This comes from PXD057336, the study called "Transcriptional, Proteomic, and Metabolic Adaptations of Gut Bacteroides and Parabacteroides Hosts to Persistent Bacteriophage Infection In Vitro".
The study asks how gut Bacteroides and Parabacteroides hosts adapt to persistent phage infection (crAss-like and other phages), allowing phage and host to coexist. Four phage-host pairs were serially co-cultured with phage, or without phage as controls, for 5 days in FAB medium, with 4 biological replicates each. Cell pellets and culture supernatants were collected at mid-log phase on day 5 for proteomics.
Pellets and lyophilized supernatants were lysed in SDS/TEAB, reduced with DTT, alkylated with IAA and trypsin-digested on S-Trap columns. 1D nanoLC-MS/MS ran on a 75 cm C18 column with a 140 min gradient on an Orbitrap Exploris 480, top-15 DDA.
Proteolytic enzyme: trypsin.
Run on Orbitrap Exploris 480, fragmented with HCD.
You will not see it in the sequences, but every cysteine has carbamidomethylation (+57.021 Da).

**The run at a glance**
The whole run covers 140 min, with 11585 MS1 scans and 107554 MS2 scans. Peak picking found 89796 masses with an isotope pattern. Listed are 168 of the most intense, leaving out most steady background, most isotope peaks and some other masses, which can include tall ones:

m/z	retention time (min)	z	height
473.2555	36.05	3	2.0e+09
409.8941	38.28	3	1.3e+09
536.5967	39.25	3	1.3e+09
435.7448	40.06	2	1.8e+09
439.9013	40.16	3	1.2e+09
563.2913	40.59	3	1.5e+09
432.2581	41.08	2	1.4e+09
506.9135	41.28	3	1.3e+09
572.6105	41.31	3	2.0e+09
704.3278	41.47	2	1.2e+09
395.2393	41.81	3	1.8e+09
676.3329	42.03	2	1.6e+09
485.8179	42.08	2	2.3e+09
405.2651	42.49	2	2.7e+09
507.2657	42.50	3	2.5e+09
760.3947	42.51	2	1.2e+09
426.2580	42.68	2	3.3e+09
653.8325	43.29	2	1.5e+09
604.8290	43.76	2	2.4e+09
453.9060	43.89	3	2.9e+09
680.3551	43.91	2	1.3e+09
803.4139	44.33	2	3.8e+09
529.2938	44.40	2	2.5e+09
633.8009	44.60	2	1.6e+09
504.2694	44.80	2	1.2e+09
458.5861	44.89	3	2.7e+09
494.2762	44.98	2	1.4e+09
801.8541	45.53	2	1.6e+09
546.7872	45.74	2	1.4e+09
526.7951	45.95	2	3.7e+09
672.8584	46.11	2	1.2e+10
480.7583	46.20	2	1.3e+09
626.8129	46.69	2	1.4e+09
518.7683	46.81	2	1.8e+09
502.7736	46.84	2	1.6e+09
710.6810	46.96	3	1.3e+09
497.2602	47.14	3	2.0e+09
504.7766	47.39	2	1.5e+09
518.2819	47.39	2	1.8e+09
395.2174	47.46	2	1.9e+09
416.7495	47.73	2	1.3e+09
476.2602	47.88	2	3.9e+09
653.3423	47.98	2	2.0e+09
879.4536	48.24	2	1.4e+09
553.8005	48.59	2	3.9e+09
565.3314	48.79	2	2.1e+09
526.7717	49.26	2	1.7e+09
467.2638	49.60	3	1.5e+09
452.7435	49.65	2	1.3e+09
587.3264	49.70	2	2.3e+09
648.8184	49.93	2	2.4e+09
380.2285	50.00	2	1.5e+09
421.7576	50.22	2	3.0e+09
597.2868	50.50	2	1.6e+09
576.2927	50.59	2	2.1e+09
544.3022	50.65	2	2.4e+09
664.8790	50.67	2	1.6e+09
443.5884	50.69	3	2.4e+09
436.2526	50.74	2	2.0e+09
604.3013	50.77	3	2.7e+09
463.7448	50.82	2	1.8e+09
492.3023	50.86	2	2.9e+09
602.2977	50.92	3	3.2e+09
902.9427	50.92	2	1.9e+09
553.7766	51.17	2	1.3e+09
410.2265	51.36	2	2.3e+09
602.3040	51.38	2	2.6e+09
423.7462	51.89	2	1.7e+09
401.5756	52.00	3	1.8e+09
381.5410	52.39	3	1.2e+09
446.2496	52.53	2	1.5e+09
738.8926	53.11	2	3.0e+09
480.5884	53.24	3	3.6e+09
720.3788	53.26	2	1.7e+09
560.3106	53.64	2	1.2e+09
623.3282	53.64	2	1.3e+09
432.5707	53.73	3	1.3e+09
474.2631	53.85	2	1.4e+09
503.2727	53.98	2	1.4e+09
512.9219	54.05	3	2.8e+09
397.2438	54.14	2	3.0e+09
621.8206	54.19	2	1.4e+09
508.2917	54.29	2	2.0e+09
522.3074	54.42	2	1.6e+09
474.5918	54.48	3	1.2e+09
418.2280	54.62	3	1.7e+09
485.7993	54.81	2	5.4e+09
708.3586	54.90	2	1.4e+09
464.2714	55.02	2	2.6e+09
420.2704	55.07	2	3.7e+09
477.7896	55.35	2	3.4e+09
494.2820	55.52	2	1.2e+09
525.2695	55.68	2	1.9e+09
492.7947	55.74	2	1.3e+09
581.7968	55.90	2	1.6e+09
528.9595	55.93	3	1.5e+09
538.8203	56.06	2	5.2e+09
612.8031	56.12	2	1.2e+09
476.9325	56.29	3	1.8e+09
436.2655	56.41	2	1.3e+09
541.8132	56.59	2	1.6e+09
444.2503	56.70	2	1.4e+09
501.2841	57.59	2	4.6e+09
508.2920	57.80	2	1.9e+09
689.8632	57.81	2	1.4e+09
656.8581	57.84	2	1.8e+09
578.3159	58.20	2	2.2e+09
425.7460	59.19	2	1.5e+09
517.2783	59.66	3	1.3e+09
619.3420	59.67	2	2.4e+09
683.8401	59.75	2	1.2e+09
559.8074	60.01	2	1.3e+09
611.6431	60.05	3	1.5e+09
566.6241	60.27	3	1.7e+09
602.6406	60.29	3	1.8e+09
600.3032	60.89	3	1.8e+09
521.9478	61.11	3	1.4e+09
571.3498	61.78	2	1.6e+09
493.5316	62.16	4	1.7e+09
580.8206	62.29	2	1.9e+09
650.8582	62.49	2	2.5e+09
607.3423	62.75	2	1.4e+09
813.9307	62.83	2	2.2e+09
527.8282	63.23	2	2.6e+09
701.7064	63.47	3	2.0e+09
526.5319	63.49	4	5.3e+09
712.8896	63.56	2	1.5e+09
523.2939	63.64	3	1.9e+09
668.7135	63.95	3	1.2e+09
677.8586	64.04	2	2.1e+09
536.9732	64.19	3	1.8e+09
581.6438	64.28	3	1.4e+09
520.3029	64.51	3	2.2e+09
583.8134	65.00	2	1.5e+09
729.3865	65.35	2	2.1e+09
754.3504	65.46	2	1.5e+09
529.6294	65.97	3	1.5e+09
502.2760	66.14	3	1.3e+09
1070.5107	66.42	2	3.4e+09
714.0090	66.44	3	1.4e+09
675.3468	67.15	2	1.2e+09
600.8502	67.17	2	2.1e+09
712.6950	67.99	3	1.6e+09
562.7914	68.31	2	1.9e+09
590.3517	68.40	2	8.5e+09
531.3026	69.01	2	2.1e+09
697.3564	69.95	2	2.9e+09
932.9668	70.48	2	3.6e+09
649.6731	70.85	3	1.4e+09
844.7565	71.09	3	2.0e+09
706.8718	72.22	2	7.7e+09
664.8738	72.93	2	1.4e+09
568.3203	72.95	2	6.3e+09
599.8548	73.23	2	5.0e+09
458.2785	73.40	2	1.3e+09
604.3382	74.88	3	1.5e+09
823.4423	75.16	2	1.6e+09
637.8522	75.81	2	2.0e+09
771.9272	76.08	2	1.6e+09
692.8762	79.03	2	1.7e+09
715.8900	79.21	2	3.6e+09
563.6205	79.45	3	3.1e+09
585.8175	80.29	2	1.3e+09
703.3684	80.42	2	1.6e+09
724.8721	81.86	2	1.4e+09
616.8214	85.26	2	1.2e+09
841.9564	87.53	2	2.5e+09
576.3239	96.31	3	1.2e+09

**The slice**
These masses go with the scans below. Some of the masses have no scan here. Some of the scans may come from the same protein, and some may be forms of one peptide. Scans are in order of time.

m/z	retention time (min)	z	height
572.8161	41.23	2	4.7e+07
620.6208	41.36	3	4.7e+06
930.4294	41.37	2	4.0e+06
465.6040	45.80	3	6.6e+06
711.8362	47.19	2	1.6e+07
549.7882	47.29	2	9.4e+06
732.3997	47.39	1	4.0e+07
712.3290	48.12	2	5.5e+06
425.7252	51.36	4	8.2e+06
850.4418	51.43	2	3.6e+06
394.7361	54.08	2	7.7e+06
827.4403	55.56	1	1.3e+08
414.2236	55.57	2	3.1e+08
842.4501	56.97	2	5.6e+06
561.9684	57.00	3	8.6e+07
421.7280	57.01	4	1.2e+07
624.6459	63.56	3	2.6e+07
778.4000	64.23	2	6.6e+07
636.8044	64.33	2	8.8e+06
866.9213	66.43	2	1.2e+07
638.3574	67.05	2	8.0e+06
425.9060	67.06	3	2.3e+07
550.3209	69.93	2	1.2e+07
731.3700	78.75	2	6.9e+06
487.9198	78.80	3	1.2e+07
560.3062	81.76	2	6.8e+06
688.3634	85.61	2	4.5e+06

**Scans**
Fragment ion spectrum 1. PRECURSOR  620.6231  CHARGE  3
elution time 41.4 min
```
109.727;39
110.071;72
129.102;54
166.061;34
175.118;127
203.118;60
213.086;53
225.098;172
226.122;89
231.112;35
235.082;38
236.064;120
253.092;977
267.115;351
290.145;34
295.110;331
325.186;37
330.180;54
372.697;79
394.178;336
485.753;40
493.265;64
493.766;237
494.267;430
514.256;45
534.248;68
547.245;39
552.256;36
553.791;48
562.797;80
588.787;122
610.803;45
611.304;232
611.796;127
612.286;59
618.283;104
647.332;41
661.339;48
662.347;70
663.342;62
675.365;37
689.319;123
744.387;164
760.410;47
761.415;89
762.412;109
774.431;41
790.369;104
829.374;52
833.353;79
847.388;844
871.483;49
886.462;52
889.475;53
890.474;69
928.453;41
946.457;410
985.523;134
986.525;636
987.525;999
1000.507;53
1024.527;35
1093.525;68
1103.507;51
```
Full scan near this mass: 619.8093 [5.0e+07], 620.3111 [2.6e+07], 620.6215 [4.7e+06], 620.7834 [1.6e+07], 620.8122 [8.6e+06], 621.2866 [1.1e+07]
Sequence: KEETSEEPDAPIETER (confidence 90%)
Protein: Ribosomal-protein-serine acetyltransferase (rimL, A0A6N2XDL9, Bacteroides intestinalis)
Ions assigned: 175.118 [y1]; 372.697 [y6++]; 514.256 [y9++]; 534.248 [y4]; 647.332 [y5]; 744.387 [y6]; 833.353 [b7]
Probable second peptide in the scan: M(ox)FVGTAAQEDR (2+), giving 290.145 [y2]; 295.110 [b2]; 394.178 [b3]; 547.245 [y4]; 618.283 [y5]; 689.319 [y6]; 790.369 [y7]; 847.388 [y8]; 946.457 [y9]; 1093.525 [y10]

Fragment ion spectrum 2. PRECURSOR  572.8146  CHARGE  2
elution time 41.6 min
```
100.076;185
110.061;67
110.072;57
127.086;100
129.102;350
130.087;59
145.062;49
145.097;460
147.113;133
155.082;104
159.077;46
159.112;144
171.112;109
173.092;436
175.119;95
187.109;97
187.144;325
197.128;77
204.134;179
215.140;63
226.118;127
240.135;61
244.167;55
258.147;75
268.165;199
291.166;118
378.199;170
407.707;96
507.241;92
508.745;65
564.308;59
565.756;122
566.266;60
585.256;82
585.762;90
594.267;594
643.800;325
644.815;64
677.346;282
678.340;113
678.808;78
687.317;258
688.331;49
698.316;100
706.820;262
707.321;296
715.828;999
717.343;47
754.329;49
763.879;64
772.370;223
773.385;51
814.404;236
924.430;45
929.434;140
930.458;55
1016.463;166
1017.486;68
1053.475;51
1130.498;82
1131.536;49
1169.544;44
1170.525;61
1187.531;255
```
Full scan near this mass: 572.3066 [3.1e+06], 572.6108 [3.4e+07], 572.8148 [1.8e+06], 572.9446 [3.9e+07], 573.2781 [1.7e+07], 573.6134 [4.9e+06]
Sequence: no confident match
A peptide near this m/z would explain some peaks: ATIGSVGNSDHGLESSGK (3+), giving 147.113 [y1]; 173.092 [b2]; 204.134 [y2]; 291.166 [y3]; 378.199 [y4]; 507.241 [y5]; 677.346 [y7]; 814.404 [y8]; 929.434 [y9]; 1016.463 [y10]; 1187.531 [y12]

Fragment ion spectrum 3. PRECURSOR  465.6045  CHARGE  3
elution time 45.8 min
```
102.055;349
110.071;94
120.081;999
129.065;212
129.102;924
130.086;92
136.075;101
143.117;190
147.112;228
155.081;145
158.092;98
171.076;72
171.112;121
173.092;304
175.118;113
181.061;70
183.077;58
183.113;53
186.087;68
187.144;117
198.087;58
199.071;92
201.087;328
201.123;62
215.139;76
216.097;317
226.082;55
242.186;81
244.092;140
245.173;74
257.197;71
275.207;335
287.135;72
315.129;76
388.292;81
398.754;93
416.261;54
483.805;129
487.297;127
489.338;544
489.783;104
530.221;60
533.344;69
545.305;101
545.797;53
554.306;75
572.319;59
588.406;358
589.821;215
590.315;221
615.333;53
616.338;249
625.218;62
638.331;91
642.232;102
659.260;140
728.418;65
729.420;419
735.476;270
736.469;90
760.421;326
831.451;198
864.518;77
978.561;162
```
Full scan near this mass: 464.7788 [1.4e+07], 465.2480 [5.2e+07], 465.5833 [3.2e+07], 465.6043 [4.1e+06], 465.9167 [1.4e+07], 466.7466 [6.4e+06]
Sequence: EAEVAVHTILGKK (confidence 98%)
Protein: Dihydrolipoyl dehydrogenase (lpdA, A0AAQ0LLI9, Bacteroides intestinalis)
Ions assigned: 102.055 [a1]; 110.071 [immonium H]; 129.102 [y1-H2O]; 130.086 [y1-NH3]; 147.112 [y1]; 173.092 [a2]; 183.077 [b2-H2O]; 201.087 [b2]; 257.197 [y2-H2O]; 275.207 [y2]; 398.754 [y7++]; 483.805 [y9++]; 533.344 [y10++]; 616.338 [b12-NH3++]
Probable second peptide in the scan: TNAENEFVTIKK (3+), giving 216.097 [b2]; 287.135 [b3]; 388.292 [y3]; 489.338 [y4]; 530.221 [b5]; 588.406 [y5]; 659.260 [b6]; 735.476 [y6]; 864.518 [y7]; 978.561 [y8]

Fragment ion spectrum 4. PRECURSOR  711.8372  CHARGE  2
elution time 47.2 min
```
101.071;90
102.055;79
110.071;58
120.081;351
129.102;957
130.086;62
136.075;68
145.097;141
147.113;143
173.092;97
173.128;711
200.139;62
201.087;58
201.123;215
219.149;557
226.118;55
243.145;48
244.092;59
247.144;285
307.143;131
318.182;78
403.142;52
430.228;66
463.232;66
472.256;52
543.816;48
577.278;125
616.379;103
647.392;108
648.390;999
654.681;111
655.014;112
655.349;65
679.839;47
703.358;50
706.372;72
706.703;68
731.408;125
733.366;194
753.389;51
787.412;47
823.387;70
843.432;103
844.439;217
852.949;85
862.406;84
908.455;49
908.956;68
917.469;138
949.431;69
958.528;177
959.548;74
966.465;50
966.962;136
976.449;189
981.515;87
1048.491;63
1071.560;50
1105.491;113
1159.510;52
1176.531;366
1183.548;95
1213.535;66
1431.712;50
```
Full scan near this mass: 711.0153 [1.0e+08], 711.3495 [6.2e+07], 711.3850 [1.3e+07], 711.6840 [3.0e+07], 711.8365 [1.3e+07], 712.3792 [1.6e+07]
Sequence: FVAENEGVNGVCK (confidence 99%)
Protein: Dihydrolipoyl dehydrogenase (lpdA, A0AAQ0LLI9, Bacteroides intestinalis)
Ions assigned: 102.055 [immonium E]; 120.081 [immonium F]; 129.102 [y1-H2O]; 130.086 [y1-NH3]; 147.113 [y1]; 219.149 [a2]; 247.144 [b2]; 307.143 [y2]; 318.182 [b3]; 463.232 [y4]; 577.278 [y5]; 733.366 [y7]; 862.406 [y8]; 976.449 [y9]; 1105.491 [y10]; 1159.510 [y11-NH3]; 1176.531 [y11]

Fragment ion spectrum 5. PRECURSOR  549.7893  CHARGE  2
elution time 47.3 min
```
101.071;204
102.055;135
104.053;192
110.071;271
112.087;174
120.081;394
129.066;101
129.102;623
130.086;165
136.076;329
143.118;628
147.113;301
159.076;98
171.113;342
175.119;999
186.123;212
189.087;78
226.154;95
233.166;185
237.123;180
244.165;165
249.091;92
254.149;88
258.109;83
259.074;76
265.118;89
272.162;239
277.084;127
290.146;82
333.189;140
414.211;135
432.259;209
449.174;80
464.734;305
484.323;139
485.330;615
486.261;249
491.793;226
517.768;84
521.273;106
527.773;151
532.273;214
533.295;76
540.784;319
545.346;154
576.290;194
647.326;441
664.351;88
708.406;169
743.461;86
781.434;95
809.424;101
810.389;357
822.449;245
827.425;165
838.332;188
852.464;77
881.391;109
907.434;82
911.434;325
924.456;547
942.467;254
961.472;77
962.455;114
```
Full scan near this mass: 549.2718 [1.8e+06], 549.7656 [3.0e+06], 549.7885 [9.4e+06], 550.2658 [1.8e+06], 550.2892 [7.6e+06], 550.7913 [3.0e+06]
Sequence: GLTYAFRDR (confidence 99%)
Protein: Large ribosomal subunit protein bL20 (rplT, Q8AAN9, Bacteroides thetaiotaomicron)
Ions assigned: 112.087 [immonium R-NH3]; 120.081 [immonium F]; 136.076 [immonium Y]; 143.118 [a2]; 171.113 [b2]; 175.119 [y1]; 237.123 [TY-CO internal]; 244.165 [a3]; 254.149 [b3-H2O]; 265.118 [TY internal]; 272.162 [b3]; 290.146 [y2]; 414.211 [y6++]; 464.734 [y7++]; 521.273 [y8++]; 540.784 [precursor-H2O++]; 576.290 [y4-NH3]; 647.326 [y5-NH3]; 664.351 [y5]; 781.434 [a7]; 809.424 [b7]; 810.389 [y6-NH3]; 907.434 [b8-NH3]; 911.434 [y7-NH3]; 924.456 [b8]

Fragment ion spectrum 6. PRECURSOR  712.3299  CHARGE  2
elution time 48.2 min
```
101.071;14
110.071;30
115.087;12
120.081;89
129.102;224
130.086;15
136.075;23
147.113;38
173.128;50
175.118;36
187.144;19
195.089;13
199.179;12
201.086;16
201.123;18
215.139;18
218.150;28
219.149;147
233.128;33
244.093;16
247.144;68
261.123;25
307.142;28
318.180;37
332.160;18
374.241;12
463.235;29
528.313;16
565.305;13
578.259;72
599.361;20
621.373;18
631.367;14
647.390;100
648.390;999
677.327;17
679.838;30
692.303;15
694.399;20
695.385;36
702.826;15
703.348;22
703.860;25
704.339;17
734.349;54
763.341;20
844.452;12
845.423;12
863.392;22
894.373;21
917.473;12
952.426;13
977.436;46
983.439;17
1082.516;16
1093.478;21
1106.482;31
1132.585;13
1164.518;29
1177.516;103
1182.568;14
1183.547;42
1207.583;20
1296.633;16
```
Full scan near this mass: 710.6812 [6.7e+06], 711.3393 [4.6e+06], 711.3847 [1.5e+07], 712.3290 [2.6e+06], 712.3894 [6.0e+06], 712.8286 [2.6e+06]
Against scan 4, this peptide measures about 0.99 Da heavier. Shared peaks include that scan's b2, b3, y1, y2 and y4. Shifted by that mass: that scan's y5 to 578.259, y7 to 734.349, y8 to 863.392, y9 to 977.436, y10 to 1106.482.
Sequence: FVAENEGVN(deam)GVCK (confidence 99%)
Protein: Dihydrolipoyl dehydrogenase (lpdA, A0AAQ0LLI9, Bacteroides intestinalis)
Ions assigned: 120.081 [immonium F]; 129.102 [y1-H2O]; 130.086 [y1-NH3]; 147.113 [y1]; 219.149 [a2]; 247.144 [b2]; 307.142 [y2]; 318.180 [b3]; 463.235 [y4]; 578.259 [y5]; 677.327 [y6]; 734.349 [y7]; 863.392 [y8]; 977.436 [y9]; 1106.482 [y10]; 1177.516 [y11]

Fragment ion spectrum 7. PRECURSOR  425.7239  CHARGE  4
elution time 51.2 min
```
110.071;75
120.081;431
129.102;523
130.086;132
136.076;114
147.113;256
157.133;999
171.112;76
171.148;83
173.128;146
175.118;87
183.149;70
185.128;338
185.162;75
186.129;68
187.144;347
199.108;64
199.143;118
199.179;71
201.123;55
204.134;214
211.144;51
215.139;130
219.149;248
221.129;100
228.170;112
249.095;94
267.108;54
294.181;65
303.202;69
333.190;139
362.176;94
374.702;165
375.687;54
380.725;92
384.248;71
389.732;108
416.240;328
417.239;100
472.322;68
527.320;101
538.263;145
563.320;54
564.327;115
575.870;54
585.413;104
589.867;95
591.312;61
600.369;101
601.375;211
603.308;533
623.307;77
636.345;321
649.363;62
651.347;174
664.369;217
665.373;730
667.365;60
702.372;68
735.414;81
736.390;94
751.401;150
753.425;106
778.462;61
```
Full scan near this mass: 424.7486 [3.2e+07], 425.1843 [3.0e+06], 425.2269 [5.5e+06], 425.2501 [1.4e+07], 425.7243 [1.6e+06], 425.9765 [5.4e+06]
Sequence: KVLADLAM(ox)NHPEAFK (confidence 90%)
Protein: Large ribosomal subunit protein bL20 (rplT, Q8AAN9, Bacteroides thetaiotaomicron)
Ions assigned: 110.071 [immonium H]; 120.081 [immonium F]; 129.102 [y1-H2O]; 130.086 [y1-NH3]; 147.113 [y1]; 211.144 [b2-NH3]; 228.170 [b2]; 294.181 [y2]; 527.320 [b5]; 591.312 [y5]

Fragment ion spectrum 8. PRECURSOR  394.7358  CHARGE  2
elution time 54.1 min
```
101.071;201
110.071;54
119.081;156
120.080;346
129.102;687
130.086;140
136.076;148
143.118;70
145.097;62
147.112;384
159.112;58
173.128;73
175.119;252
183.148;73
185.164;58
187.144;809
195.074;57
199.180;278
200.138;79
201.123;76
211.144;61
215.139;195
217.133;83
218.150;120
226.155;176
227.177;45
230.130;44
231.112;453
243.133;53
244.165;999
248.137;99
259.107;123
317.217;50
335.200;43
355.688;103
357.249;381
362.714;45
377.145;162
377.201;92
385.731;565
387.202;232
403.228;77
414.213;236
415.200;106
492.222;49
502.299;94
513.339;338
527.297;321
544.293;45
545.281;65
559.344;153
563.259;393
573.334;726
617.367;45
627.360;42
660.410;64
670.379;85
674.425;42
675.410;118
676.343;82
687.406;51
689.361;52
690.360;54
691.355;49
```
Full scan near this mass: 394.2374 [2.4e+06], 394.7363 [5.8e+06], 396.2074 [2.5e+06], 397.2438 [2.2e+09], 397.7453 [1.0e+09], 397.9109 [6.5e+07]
Sequence: QFGVLPK (confidence 99%)
Protein: histidine kinase (K8V07_20625, A0A921IC35, Bacteroides xylanisolvens)
Ions assigned: 101.071 [a1]; 120.080 [immonium F]; 129.102 [y1-H2O]; 130.086 [y1-NH3]; 147.112 [y1]; 226.155 [y2-H2O]; 244.165 [y2]; 248.137 [a2]; 259.107 [b2-NH3]; 357.249 [y3]; 385.731 [precursor-H2O++]; 414.213 [b4-H2O]; 415.200 [b4-NH3]; 513.339 [y5]; 527.297 [b5-H2O]; 660.410 [y6]

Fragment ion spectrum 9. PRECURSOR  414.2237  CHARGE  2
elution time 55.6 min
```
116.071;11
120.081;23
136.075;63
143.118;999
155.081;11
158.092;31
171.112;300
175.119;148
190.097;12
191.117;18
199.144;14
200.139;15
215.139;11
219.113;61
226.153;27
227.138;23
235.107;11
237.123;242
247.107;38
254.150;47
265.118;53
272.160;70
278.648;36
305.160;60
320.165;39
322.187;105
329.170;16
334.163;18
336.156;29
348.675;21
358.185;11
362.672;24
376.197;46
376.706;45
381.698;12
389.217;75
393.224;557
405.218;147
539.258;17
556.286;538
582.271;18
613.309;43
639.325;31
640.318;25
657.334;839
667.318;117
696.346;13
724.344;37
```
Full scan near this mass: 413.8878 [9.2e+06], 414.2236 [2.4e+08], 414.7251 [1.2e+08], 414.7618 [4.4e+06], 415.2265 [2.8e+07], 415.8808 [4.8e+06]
Against scan 5, this peptide measures about 271.13 Da lighter. Shared peaks include scan 5's b2, b3 and y1. Moved by the same mass, divided by the ion's charge: that scan's y5 to 393.224 (y3 here), y6++ to 278.648 (y4++ here), y7++ to 329.170 (y5++ here).
Sequence: GLTYAFR (confidence 99%)
Protein: Large ribosomal subunit protein bL20 (rplT, Q8AAN9, Bacteroides thetaiotaomicron)
Ions assigned: 120.081 [immonium F]; 136.075 [immonium Y]; 143.118 [a2]; 158.092 [y1-NH3]; 171.112 [b2]; 175.119 [y1]; 191.117 [AF-CO internal]; 215.139 [LT internal]; 219.113 [AF internal]; 235.107 [YA internal]; 237.123 [TY-CO internal]; 247.107 [TY-H2O internal]; 254.150 [b3-H2O]; 265.118 [TY internal]; 272.160 [b3]; 278.648 [y4++]; 305.160 [y2-NH3]; 320.165 [y5-H2O++]; 322.187 [y2]; 329.170 [y5++]; 336.156 [TYA internal]; 376.197 [y3-NH3]; 376.706 [y6-H2O++]; 393.224 [y3]; 405.218 [precursor-H2O++]; 539.258 [y4-NH3]; 556.286 [y4]; 639.325 [y5-H2O]; 657.334 [y5]

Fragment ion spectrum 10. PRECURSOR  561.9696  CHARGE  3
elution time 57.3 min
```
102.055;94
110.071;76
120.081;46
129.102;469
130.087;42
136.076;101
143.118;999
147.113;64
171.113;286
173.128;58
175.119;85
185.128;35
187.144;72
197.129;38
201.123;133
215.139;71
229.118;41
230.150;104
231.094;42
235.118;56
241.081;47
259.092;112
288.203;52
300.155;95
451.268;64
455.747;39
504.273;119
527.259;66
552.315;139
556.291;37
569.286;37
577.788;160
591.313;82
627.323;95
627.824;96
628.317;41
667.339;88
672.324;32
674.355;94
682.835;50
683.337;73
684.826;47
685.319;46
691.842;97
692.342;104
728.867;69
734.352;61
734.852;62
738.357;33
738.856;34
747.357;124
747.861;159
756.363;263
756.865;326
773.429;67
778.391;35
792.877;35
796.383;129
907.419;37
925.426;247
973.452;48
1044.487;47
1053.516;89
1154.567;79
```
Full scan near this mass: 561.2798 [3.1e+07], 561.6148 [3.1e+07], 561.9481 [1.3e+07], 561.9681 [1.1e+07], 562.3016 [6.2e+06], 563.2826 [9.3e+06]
Sequence: KVLADLAMNHPEAFK (confidence 90%)
Protein: Large ribosomal subunit protein bL20 (rplT, Q8AAN9, Bacteroides thetaiotaomicron)
Ions assigned: 102.055 [immonium E]; 110.071 [immonium H]; 120.081 [immonium F]; 129.102 [y1-H2O]; 130.087 [y1-NH3]; 147.113 [y1]; 556.291 [precursor-NH3+++]; 591.313 [y5]; 672.324 [y12++]; 728.867 [y13++]; 778.391 [y14++]; 973.452 [y8]; 1044.487 [y9]
Probable second peptide in the scan: GLEEVTKEEDTYLR (3+), giving 171.113 [b2]; 175.119 [y1]; 288.203 [y2]; 300.155 [b3]; 451.268 [y3]; 552.315 [y4]; 667.339 [y5]; 796.383 [y6]; 925.426 [y7]; 1053.516 [y8]; 1154.567 [y9]

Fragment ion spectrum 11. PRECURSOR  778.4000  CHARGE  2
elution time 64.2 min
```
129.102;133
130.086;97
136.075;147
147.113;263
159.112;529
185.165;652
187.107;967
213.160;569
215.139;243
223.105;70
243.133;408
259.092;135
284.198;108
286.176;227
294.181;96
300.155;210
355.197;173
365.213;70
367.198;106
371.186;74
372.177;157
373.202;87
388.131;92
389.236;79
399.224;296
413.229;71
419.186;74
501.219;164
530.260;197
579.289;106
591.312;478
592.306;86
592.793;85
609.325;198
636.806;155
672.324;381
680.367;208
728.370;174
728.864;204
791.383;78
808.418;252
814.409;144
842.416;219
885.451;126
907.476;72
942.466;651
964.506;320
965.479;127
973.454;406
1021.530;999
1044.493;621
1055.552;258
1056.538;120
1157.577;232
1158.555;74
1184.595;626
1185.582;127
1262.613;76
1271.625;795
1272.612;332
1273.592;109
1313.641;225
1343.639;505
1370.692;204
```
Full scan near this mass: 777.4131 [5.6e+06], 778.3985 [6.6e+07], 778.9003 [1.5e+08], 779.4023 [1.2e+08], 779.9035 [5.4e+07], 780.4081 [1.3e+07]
Against scan 10, the neutral mass is about 128.10 Da lighter. The peaks in common include that scan's y1, y5, y8, y9, y12++ and y13++.
Sequence: VLADLAMNHPEAFK (confidence 99%)
Protein: Large ribosomal subunit protein bL20 (rplT, Q8AAN9, Bacteroides thetaiotaomicron)
Ions assigned: 129.102 [y1-H2O]; 130.086 [y1-NH3]; 147.113 [y1]; 185.165 [a2]; 213.160 [b2]; 284.198 [b3]; 294.181 [y2]; 300.155 [LAD internal]; 399.224 [b4]; 579.289 [y10++]; 591.312 [y5]; 636.806 [y11++]; 672.324 [y12++]; 728.370 [y6]; 728.864 [y13++]; 842.416 [y7]; 965.479 [b9]; 973.454 [y8]; 1044.493 [y9]; 1157.577 [y10]; 1262.613 [b12]; 1272.612 [y11]; 1343.639 [y12]
Probable second peptide in the scan: IEEELGANAVYGYK (2+), giving 243.133 [b2]; 367.198 [y3]; 372.177 [b3]; 501.219 [b4]; 530.260 [y4]; 814.409 [y7]; 885.451 [y8]; 942.466 [y9]; 1055.552 [y10]; 1184.595 [y11]; 1313.641 [y12]

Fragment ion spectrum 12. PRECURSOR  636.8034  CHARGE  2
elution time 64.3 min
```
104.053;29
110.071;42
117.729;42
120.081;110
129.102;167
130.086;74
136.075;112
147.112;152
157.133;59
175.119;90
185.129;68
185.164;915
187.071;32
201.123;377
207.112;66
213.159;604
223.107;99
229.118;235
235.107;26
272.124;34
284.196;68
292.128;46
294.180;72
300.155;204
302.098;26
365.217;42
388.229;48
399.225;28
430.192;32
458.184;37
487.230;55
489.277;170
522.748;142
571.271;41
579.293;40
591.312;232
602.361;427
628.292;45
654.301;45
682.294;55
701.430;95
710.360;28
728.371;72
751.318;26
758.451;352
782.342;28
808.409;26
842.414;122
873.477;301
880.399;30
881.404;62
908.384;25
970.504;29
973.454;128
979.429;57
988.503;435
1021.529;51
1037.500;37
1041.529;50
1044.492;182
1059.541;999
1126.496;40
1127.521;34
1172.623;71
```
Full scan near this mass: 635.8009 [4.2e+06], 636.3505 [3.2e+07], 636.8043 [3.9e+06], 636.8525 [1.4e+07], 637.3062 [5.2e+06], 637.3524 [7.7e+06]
Relative to scan 11, the neutral mass is about 283.19 Da lighter. The peaks in common include that scan's y1, y2, y5, y6, y7, y8, y9 and y10++. Shifted by that mass: scan 11's b9 to 682.294 (b6 here), b12 to 979.429 (b9 here).
Sequence: DLAMNHPEAFK (confidence 99%)
Protein: Large ribosomal subunit protein bL20 (rplT, Q8AAN9, Bacteroides thetaiotaomicron)
Ions assigned: 104.053 [immonium M]; 110.071 [immonium H]; 120.081 [immonium F]; 129.102 [y1-H2O]; 130.086 [y1-NH3]; 147.112 [y1]; 201.123 [a2]; 229.118 [b2]; 294.180 [y2]; 300.155 [b3]; 365.217 [y3]; 487.230 [y8++]; 522.748 [y9++]; 579.293 [y10++]; 591.312 [y5]; 628.292 [precursor-NH3++]; 654.301 [a6]; 682.294 [b6]; 710.360 [y6-H2O]; 728.371 [y6]; 842.414 [y7]; 880.399 [a8]; 908.384 [b8]; 973.454 [y8]; 979.429 [b9]; 1044.492 [y9]; 1126.496 [b10]

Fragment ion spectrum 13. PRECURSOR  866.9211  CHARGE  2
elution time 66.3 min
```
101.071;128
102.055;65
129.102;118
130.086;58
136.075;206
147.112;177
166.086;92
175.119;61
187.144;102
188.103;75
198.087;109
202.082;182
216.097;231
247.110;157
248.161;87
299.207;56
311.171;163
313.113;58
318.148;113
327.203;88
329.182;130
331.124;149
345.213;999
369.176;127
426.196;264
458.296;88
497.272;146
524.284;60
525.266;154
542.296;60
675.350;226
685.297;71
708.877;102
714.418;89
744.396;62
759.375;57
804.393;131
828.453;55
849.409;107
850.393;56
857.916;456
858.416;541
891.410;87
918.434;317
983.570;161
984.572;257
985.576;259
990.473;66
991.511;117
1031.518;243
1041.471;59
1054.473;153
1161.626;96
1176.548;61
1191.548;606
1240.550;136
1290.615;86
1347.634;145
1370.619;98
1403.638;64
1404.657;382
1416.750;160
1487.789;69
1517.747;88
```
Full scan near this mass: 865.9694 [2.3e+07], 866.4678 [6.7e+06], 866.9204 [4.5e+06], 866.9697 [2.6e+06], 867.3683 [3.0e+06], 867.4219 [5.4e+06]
Sequence: QSLGGVCLNEGCIPTK (confidence 99%)
Protein: Dihydrolipoyl dehydrogenase (lpdA, A0AAQ0LLI9, Bacteroides intestinalis)
Ions assigned: 101.071 [a1]; 102.055 [immonium E]; 129.102 [y1-H2O]; 130.086 [y1-NH3]; 147.112 [y1]; 188.103 [a2]; 198.087 [b2-H2O]; 216.097 [b2]; 248.161 [y2]; 311.171 [b3-H2O]; 327.203 [y3-H2O]; 329.182 [b3]; 345.213 [y3]; 369.176 [b4-NH3]; 426.196 [b5-NH3]; 458.296 [y4]; 524.284 [b6-H2O]; 525.266 [b6-NH3]; 542.296 [b6]; 675.350 [y6]; 685.297 [b7-NH3]; 759.375 [y14++]; 804.393 [y7]; 857.916 [precursor-H2O++]; 858.416 [precursor-H2O++ iso1]; 918.434 [y8]; 1031.518 [y9]; 1041.471 [b10-NH3]; 1191.548 [y10]; 1290.615 [y11]; 1347.634 [y12]; 1370.619 [b13-H2O]; 1404.657 [y13]; 1517.747 [y14]
Probable second peptide in the scan: VM(ox)APSAGIYNPTVNVGK (2+), giving 247.110 [b2]; 318.148 [b3]; 714.418 [y7]; 828.453 [y8]; 1161.626 [y11]; 1416.750 [y14]; 1487.789 [y15]

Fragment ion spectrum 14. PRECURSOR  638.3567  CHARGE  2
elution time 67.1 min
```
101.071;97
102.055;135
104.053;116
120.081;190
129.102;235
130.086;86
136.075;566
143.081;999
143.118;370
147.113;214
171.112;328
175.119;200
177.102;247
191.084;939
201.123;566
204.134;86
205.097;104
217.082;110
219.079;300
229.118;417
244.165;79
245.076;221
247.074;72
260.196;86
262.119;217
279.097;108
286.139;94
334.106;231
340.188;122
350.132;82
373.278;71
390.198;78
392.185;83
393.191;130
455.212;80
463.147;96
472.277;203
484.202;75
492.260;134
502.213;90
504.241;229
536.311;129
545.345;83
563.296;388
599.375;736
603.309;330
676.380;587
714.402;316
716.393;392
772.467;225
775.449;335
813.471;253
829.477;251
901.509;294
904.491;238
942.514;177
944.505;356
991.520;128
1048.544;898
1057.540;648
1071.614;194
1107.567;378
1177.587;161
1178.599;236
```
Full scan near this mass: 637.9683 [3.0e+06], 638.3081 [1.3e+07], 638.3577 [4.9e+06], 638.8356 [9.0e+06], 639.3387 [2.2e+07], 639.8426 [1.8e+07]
Sequence: GFGLENLELKR (confidence 90%)
Protein: Dihydrolipoyl dehydrogenase (lpdA, A0AAQ0LLI9, Bacteroides intestinalis)
Ions assigned: 102.055 [immonium E]; 120.081 [immonium F]; 175.119 [y1]; 177.102 [a2]; 205.097 [b2]; 262.119 [b3]; 504.241 [b5]; 536.311 [y9++]; 545.345 [y4]; 772.467 [y6]; 901.509 [y7]; 1071.614 [y9]
Probable second peptide in the scan: SMDEVDPELIK (2+), giving 147.113 [y1]; 219.079 [b2]; 260.196 [y2]; 334.106 [b3]; 373.278 [y3]; 463.147 [b4]; 599.375 [y5]; 714.402 [y6]; 813.471 [y7]; 942.514 [y8]; 1057.540 [y9]

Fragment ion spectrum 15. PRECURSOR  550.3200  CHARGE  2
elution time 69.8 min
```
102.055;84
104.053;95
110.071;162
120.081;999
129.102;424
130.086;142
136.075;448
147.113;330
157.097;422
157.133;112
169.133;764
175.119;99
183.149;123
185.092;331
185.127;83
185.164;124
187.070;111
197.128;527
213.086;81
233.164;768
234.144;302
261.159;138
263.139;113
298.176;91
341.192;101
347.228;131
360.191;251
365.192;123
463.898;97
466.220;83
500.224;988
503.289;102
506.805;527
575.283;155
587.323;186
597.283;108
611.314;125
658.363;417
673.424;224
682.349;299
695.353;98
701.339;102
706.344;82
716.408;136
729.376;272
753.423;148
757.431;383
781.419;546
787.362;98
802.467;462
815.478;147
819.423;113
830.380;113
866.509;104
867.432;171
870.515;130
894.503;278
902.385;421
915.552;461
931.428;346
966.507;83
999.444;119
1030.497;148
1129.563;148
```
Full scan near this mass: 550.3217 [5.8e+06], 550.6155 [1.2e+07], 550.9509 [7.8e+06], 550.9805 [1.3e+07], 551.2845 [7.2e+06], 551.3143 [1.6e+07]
Sequence: SPLENVLLSK (confidence 99%)
Protein: a variant or close relative of histidine kinase (K8V07_20625, A0A921IC35, Bacteroides xylanisolvens)
Ions assigned: 102.055 [immonium E]; 129.102 [y1-H2O]; 130.086 [y1-NH3]; 147.113 [y1]; 157.097 [a2]; 185.092 [b2]; 234.144 [y2]; 298.176 [b3]; 347.228 [y3]; 506.805 [y9++]; 673.424 [y6]; 802.467 [y7]; 915.552 [y8]
Probable second peptide in the scan: RPELDAVIVANNIAR (3+), giving 175.119 [y1]; 587.323 [y5]; 611.314 [b5]; 658.363 [y6]; 682.349 [b6]; 757.431 [y7]; 781.419 [b7]; 870.515 [y8]; 894.503 [b8]

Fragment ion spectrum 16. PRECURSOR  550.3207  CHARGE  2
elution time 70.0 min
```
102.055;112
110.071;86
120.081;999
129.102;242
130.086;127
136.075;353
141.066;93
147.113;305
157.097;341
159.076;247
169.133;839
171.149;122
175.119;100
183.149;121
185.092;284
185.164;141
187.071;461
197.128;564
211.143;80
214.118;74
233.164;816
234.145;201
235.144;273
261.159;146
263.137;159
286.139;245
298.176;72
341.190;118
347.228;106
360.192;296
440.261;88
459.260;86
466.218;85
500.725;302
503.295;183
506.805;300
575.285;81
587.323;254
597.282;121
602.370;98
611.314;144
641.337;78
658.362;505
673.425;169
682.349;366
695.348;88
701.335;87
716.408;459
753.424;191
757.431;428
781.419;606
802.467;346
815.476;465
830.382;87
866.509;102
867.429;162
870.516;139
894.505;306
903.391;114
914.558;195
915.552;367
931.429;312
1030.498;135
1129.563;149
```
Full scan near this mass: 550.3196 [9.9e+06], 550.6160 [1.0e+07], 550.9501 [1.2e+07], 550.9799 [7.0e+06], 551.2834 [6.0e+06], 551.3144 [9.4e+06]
Same precursor as scan 15 and at about the same time. Recurring here: that scan's b3, y1, y2, y3, y6, y7, y8 and y9++.
Sequence: SPLENVLLSK (confidence 99%)
Protein: a variant or close relative of histidine kinase (K8V07_20625, A0A921IC35, Bacteroides xylanisolvens)
Ions assigned: 102.055 [immonium E]; 129.102 [y1-H2O]; 130.086 [y1-NH3]; 147.113 [y1]; 157.097 [a2]; 185.092 [b2]; 234.145 [y2]; 298.176 [b3]; 347.228 [y3]; 506.805 [y9++]; 673.425 [y6]; 802.467 [y7]; 915.552 [y8]
Probable second peptide in the scan: RPELDAVIVANNIAR (3+), giving 175.119 [y1]; 587.323 [y5]; 611.314 [b5]; 658.362 [y6]; 682.349 [b6]; 757.431 [y7]; 781.419 [b7]; 870.516 [y8]; 894.505 [b8]

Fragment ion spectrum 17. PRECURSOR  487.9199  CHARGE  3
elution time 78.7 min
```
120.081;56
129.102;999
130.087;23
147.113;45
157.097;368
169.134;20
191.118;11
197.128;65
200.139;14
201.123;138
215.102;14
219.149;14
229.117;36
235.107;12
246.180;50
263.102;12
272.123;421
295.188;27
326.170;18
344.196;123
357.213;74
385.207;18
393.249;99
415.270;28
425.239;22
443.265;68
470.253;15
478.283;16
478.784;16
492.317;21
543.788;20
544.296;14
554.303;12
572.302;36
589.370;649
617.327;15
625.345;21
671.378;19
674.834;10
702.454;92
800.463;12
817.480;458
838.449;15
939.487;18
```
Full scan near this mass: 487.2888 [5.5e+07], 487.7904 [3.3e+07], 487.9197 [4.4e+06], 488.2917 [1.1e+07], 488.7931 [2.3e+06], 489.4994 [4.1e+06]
Sequence: IDFFTNVAHEIR (confidence 90%)
Protein: histidine kinase (K8V07_20625, A0A921IC35, Bacteroides xylanisolvens)
Ions assigned: 120.081 [immonium F]; 201.123 [a2]; 229.117 [b2]; 470.253 [y8++]; 543.788 [y9++]; 554.303 [y4]; 617.327 [y10++]; 625.345 [y5]; 674.834 [y11++]; 838.449 [y7]; 939.487 [y8]
Probable second peptide in the scan: GVDIPVFVK (2+), giving 147.113 [y1]; 157.097 [b2]; 246.180 [y2]; 272.123 [b3]; 385.207 [b4]; 393.249 [y3]; 492.317 [y4]; 589.370 [y5]; 702.454 [y6]; 817.480 [y7]

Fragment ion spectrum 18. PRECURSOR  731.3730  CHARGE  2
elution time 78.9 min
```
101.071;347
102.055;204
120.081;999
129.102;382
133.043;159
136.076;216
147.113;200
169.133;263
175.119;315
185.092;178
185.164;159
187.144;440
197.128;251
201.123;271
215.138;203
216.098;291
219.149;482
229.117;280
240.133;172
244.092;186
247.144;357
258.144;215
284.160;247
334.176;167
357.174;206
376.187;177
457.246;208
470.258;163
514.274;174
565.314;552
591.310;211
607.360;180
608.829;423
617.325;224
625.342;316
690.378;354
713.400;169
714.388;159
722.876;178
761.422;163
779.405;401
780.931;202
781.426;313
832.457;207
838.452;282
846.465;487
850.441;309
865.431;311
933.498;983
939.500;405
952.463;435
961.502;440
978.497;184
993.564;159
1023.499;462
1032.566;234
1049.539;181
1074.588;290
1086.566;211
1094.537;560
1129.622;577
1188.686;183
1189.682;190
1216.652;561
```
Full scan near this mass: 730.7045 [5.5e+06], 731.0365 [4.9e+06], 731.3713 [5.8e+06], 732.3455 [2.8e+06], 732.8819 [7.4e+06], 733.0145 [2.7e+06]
Same neutral mass as scan 17, in a different charge state and at about the same time. Recurring here: that scan's b2, y5, y7, y8, y8++ and y10++.
Sequence: IDFFTNVAHEIR (confidence 90%)
Protein: histidine kinase (K8V07_20625, A0A921IC35, Bacteroides xylanisolvens)
Ions assigned: 102.055 [immonium E]; 120.081 [immonium F]; 175.119 [y1]; 201.123 [a2]; 229.117 [b2]; 376.187 [b3]; 470.258 [y8++]; 617.325 [y10++]; 625.342 [y5]; 838.452 [y7]; 939.500 [y8]; 1086.566 [y9]

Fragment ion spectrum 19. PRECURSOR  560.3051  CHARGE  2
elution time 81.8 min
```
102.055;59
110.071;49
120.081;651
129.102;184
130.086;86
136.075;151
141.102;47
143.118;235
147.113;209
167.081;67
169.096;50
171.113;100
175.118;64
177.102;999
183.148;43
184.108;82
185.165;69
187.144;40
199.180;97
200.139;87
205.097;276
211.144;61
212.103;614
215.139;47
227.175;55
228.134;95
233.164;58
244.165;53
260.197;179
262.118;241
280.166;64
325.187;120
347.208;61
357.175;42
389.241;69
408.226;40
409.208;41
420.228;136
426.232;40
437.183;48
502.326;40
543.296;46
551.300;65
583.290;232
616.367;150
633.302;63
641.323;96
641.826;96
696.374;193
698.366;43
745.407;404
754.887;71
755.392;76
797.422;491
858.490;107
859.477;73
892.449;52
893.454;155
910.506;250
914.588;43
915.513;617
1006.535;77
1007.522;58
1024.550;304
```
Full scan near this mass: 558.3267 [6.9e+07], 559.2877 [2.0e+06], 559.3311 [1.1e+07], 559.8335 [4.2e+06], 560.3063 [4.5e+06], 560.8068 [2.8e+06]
Relative to scan 14, this peptide measures about 156.10 Da lighter. Shared peaks include scan 14's b2 and b3. Shifted by that mass: that scan's y4 to 389.241 (y3 here), y6 to 616.367 (y5 here), y7 to 745.407 (y6 here), y9 to 915.513 (y8 here).
Sequence: GFGLENLELK (confidence 99%)
Protein: Dihydrolipoyl dehydrogenase (lpdA, A0AAQ0LLI9, Bacteroides intestinalis)
Ions assigned: 102.055 [immonium E]; 120.081 [immonium F]; 129.102 [y1-H2O]; 130.086 [y1-NH3]; 143.118 [GL-CO internal]; 147.113 [y1]; 171.113 [GL internal]; 177.102 [a2]; 200.139 [NL-CO internal]; 205.097 [b2]; 228.134 [NL internal]; 260.197 [y2]; 262.118 [b3]; 357.175 [LEN internal]; 389.241 [y3]; 502.326 [y4]; 551.300 [precursor-H2O++]; 616.367 [y5]; 745.407 [y6]; 858.490 [y7]; 915.513 [y8]

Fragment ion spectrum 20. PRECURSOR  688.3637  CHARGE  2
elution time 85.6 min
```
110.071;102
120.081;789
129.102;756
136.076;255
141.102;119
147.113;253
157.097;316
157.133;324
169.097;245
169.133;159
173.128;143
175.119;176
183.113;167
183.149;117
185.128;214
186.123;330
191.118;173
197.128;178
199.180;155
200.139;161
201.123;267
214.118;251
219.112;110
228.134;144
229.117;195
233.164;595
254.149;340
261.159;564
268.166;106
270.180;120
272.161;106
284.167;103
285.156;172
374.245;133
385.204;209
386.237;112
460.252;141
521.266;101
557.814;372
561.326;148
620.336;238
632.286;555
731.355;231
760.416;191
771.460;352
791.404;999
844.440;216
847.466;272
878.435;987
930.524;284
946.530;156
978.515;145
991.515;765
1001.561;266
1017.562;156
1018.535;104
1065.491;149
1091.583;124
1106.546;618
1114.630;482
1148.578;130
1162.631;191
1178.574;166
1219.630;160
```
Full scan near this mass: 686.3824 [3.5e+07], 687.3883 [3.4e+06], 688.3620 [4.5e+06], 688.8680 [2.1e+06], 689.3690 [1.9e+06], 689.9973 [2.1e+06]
Sequence: GVLDLSPNEYLR (confidence 99%)
Protein: histidine kinase (K8V07_20625, A0A921IC35, Bacteroides xylanisolvens)
Ions assigned: 129.102 [a2]; 136.076 [immonium Y]; 157.097 [b2]; 175.119 [y1]; 270.180 [b3]; 385.204 [b4]; 791.404 [y6]; 878.435 [y7]; 991.515 [y8]; 1106.546 [y9]; 1219.630 [y10]
Probable second peptide in the scan: FATEIKEMDINPLLATEK (3+), giving 147.113 [y1]; 219.112 [b2]; 561.326 [y5]; 771.460 [y7]; 1065.491 [b9]; 1178.574 [b10]

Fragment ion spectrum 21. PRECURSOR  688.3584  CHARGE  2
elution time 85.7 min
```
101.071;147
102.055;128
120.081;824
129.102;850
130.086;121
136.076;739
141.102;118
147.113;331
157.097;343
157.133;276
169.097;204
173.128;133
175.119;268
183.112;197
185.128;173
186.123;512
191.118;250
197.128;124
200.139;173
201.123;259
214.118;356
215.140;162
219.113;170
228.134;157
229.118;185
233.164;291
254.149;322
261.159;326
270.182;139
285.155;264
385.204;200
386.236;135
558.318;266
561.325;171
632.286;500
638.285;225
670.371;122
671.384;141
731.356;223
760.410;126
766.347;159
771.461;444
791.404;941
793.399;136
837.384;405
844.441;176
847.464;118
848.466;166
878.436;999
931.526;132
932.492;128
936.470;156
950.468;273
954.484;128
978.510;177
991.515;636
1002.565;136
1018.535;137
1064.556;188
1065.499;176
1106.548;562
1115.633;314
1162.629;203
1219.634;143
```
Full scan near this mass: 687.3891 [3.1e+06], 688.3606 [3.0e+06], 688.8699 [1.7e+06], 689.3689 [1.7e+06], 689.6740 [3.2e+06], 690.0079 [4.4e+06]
Same precursor as scan 20 and at about the same time. The peaks in common include that scan's b3, b4, y1, y6, y7, y8, y9 and y10.
Sequence: GVLDLSPNEYLR (confidence 90%)
Protein: histidine kinase (K8V07_20625, A0A921IC35, Bacteroides xylanisolvens)
Ions assigned: 102.055 [immonium E]; 129.102 [a2]; 136.076 [immonium Y]; 157.097 [b2]; 175.119 [y1]; 270.182 [b3]; 385.204 [b4]; 791.404 [y6]; 878.436 [y7]; 991.515 [y8]; 1106.548 [y9]; 1219.634 [y10]

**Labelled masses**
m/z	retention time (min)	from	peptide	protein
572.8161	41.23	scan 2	no label	-
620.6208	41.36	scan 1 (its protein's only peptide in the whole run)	KEETSEEPDAPIETER	rimL (rests on one peptide)
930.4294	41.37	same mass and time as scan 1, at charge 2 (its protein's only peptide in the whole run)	KEETSEEPDAPIETER	rimL (rests on one peptide)
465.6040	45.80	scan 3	EAEVAVHTILGKK	lpdA
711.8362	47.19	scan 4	FVAENEGVNGVCK	lpdA
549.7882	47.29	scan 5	GLTYAFRDR	rplT
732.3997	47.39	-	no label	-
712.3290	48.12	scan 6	FVAENEGVN(deam)GVCK	lpdA
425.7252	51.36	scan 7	KVLADLAM(ox)NHPEAFK	rplT
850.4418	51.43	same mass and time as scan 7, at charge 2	KVLADLAM(ox)NHPEAFK	rplT
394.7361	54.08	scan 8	QFGVLPK	histidine kinase (A0A921IC35)
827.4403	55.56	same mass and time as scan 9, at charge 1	GLTYAFR	rplT
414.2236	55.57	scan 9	GLTYAFR	rplT
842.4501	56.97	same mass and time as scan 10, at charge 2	KVLADLAMNHPEAFK	rplT
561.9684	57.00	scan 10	KVLADLAMNHPEAFK	rplT
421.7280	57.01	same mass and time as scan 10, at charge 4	KVLADLAMNHPEAFK	rplT
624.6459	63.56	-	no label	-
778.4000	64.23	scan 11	VLADLAMNHPEAFK	rplT
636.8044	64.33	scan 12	DLAMNHPEAFK	rplT
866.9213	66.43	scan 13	QSLGGVCLNEGCIPTK	lpdA
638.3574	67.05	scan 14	GFGLENLELKR	lpdA
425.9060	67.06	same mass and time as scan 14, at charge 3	GFGLENLELKR	lpdA
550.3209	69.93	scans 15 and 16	SPLENVLLSK	a variant or close relative of histidine kinase (A0A921IC35)
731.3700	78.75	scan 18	IDFFTNVAHEIR	histidine kinase (A0A921IC35)
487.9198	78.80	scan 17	IDFFTNVAHEIR	histidine kinase (A0A921IC35)
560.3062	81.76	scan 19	GFGLENLELK	lpdA
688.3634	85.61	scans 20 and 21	GVLDLSPNEYLR	histidine kinase (A0A921IC35)

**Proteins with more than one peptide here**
- Scans 3, 4, 6, 13, 14 and 19: 5 peptides of Dihydrolipoyl dehydrogenase (lpdA, A0AAQ0LLI9, Bacteroides intestinalis). These scans cover residues 34-49, 275-285, 323-335 and 383-395 of its 452 residues.
- Scans 5, 7, 9, 10, 11 and 12: 5 peptides of Large ribosomal subunit protein bL20 (rplT, Q8AAN9, Bacteroides thetaiotaomicron). These scans cover residues 42-50 and 93-107 of its 116 residues.
- Scans 8, 15, 16, 17, 18, 20 and 21: 4 peptides of histidine kinase (K8V07_20625, A0A921IC35, Bacteroides xylanisolvens) or of its close relatives.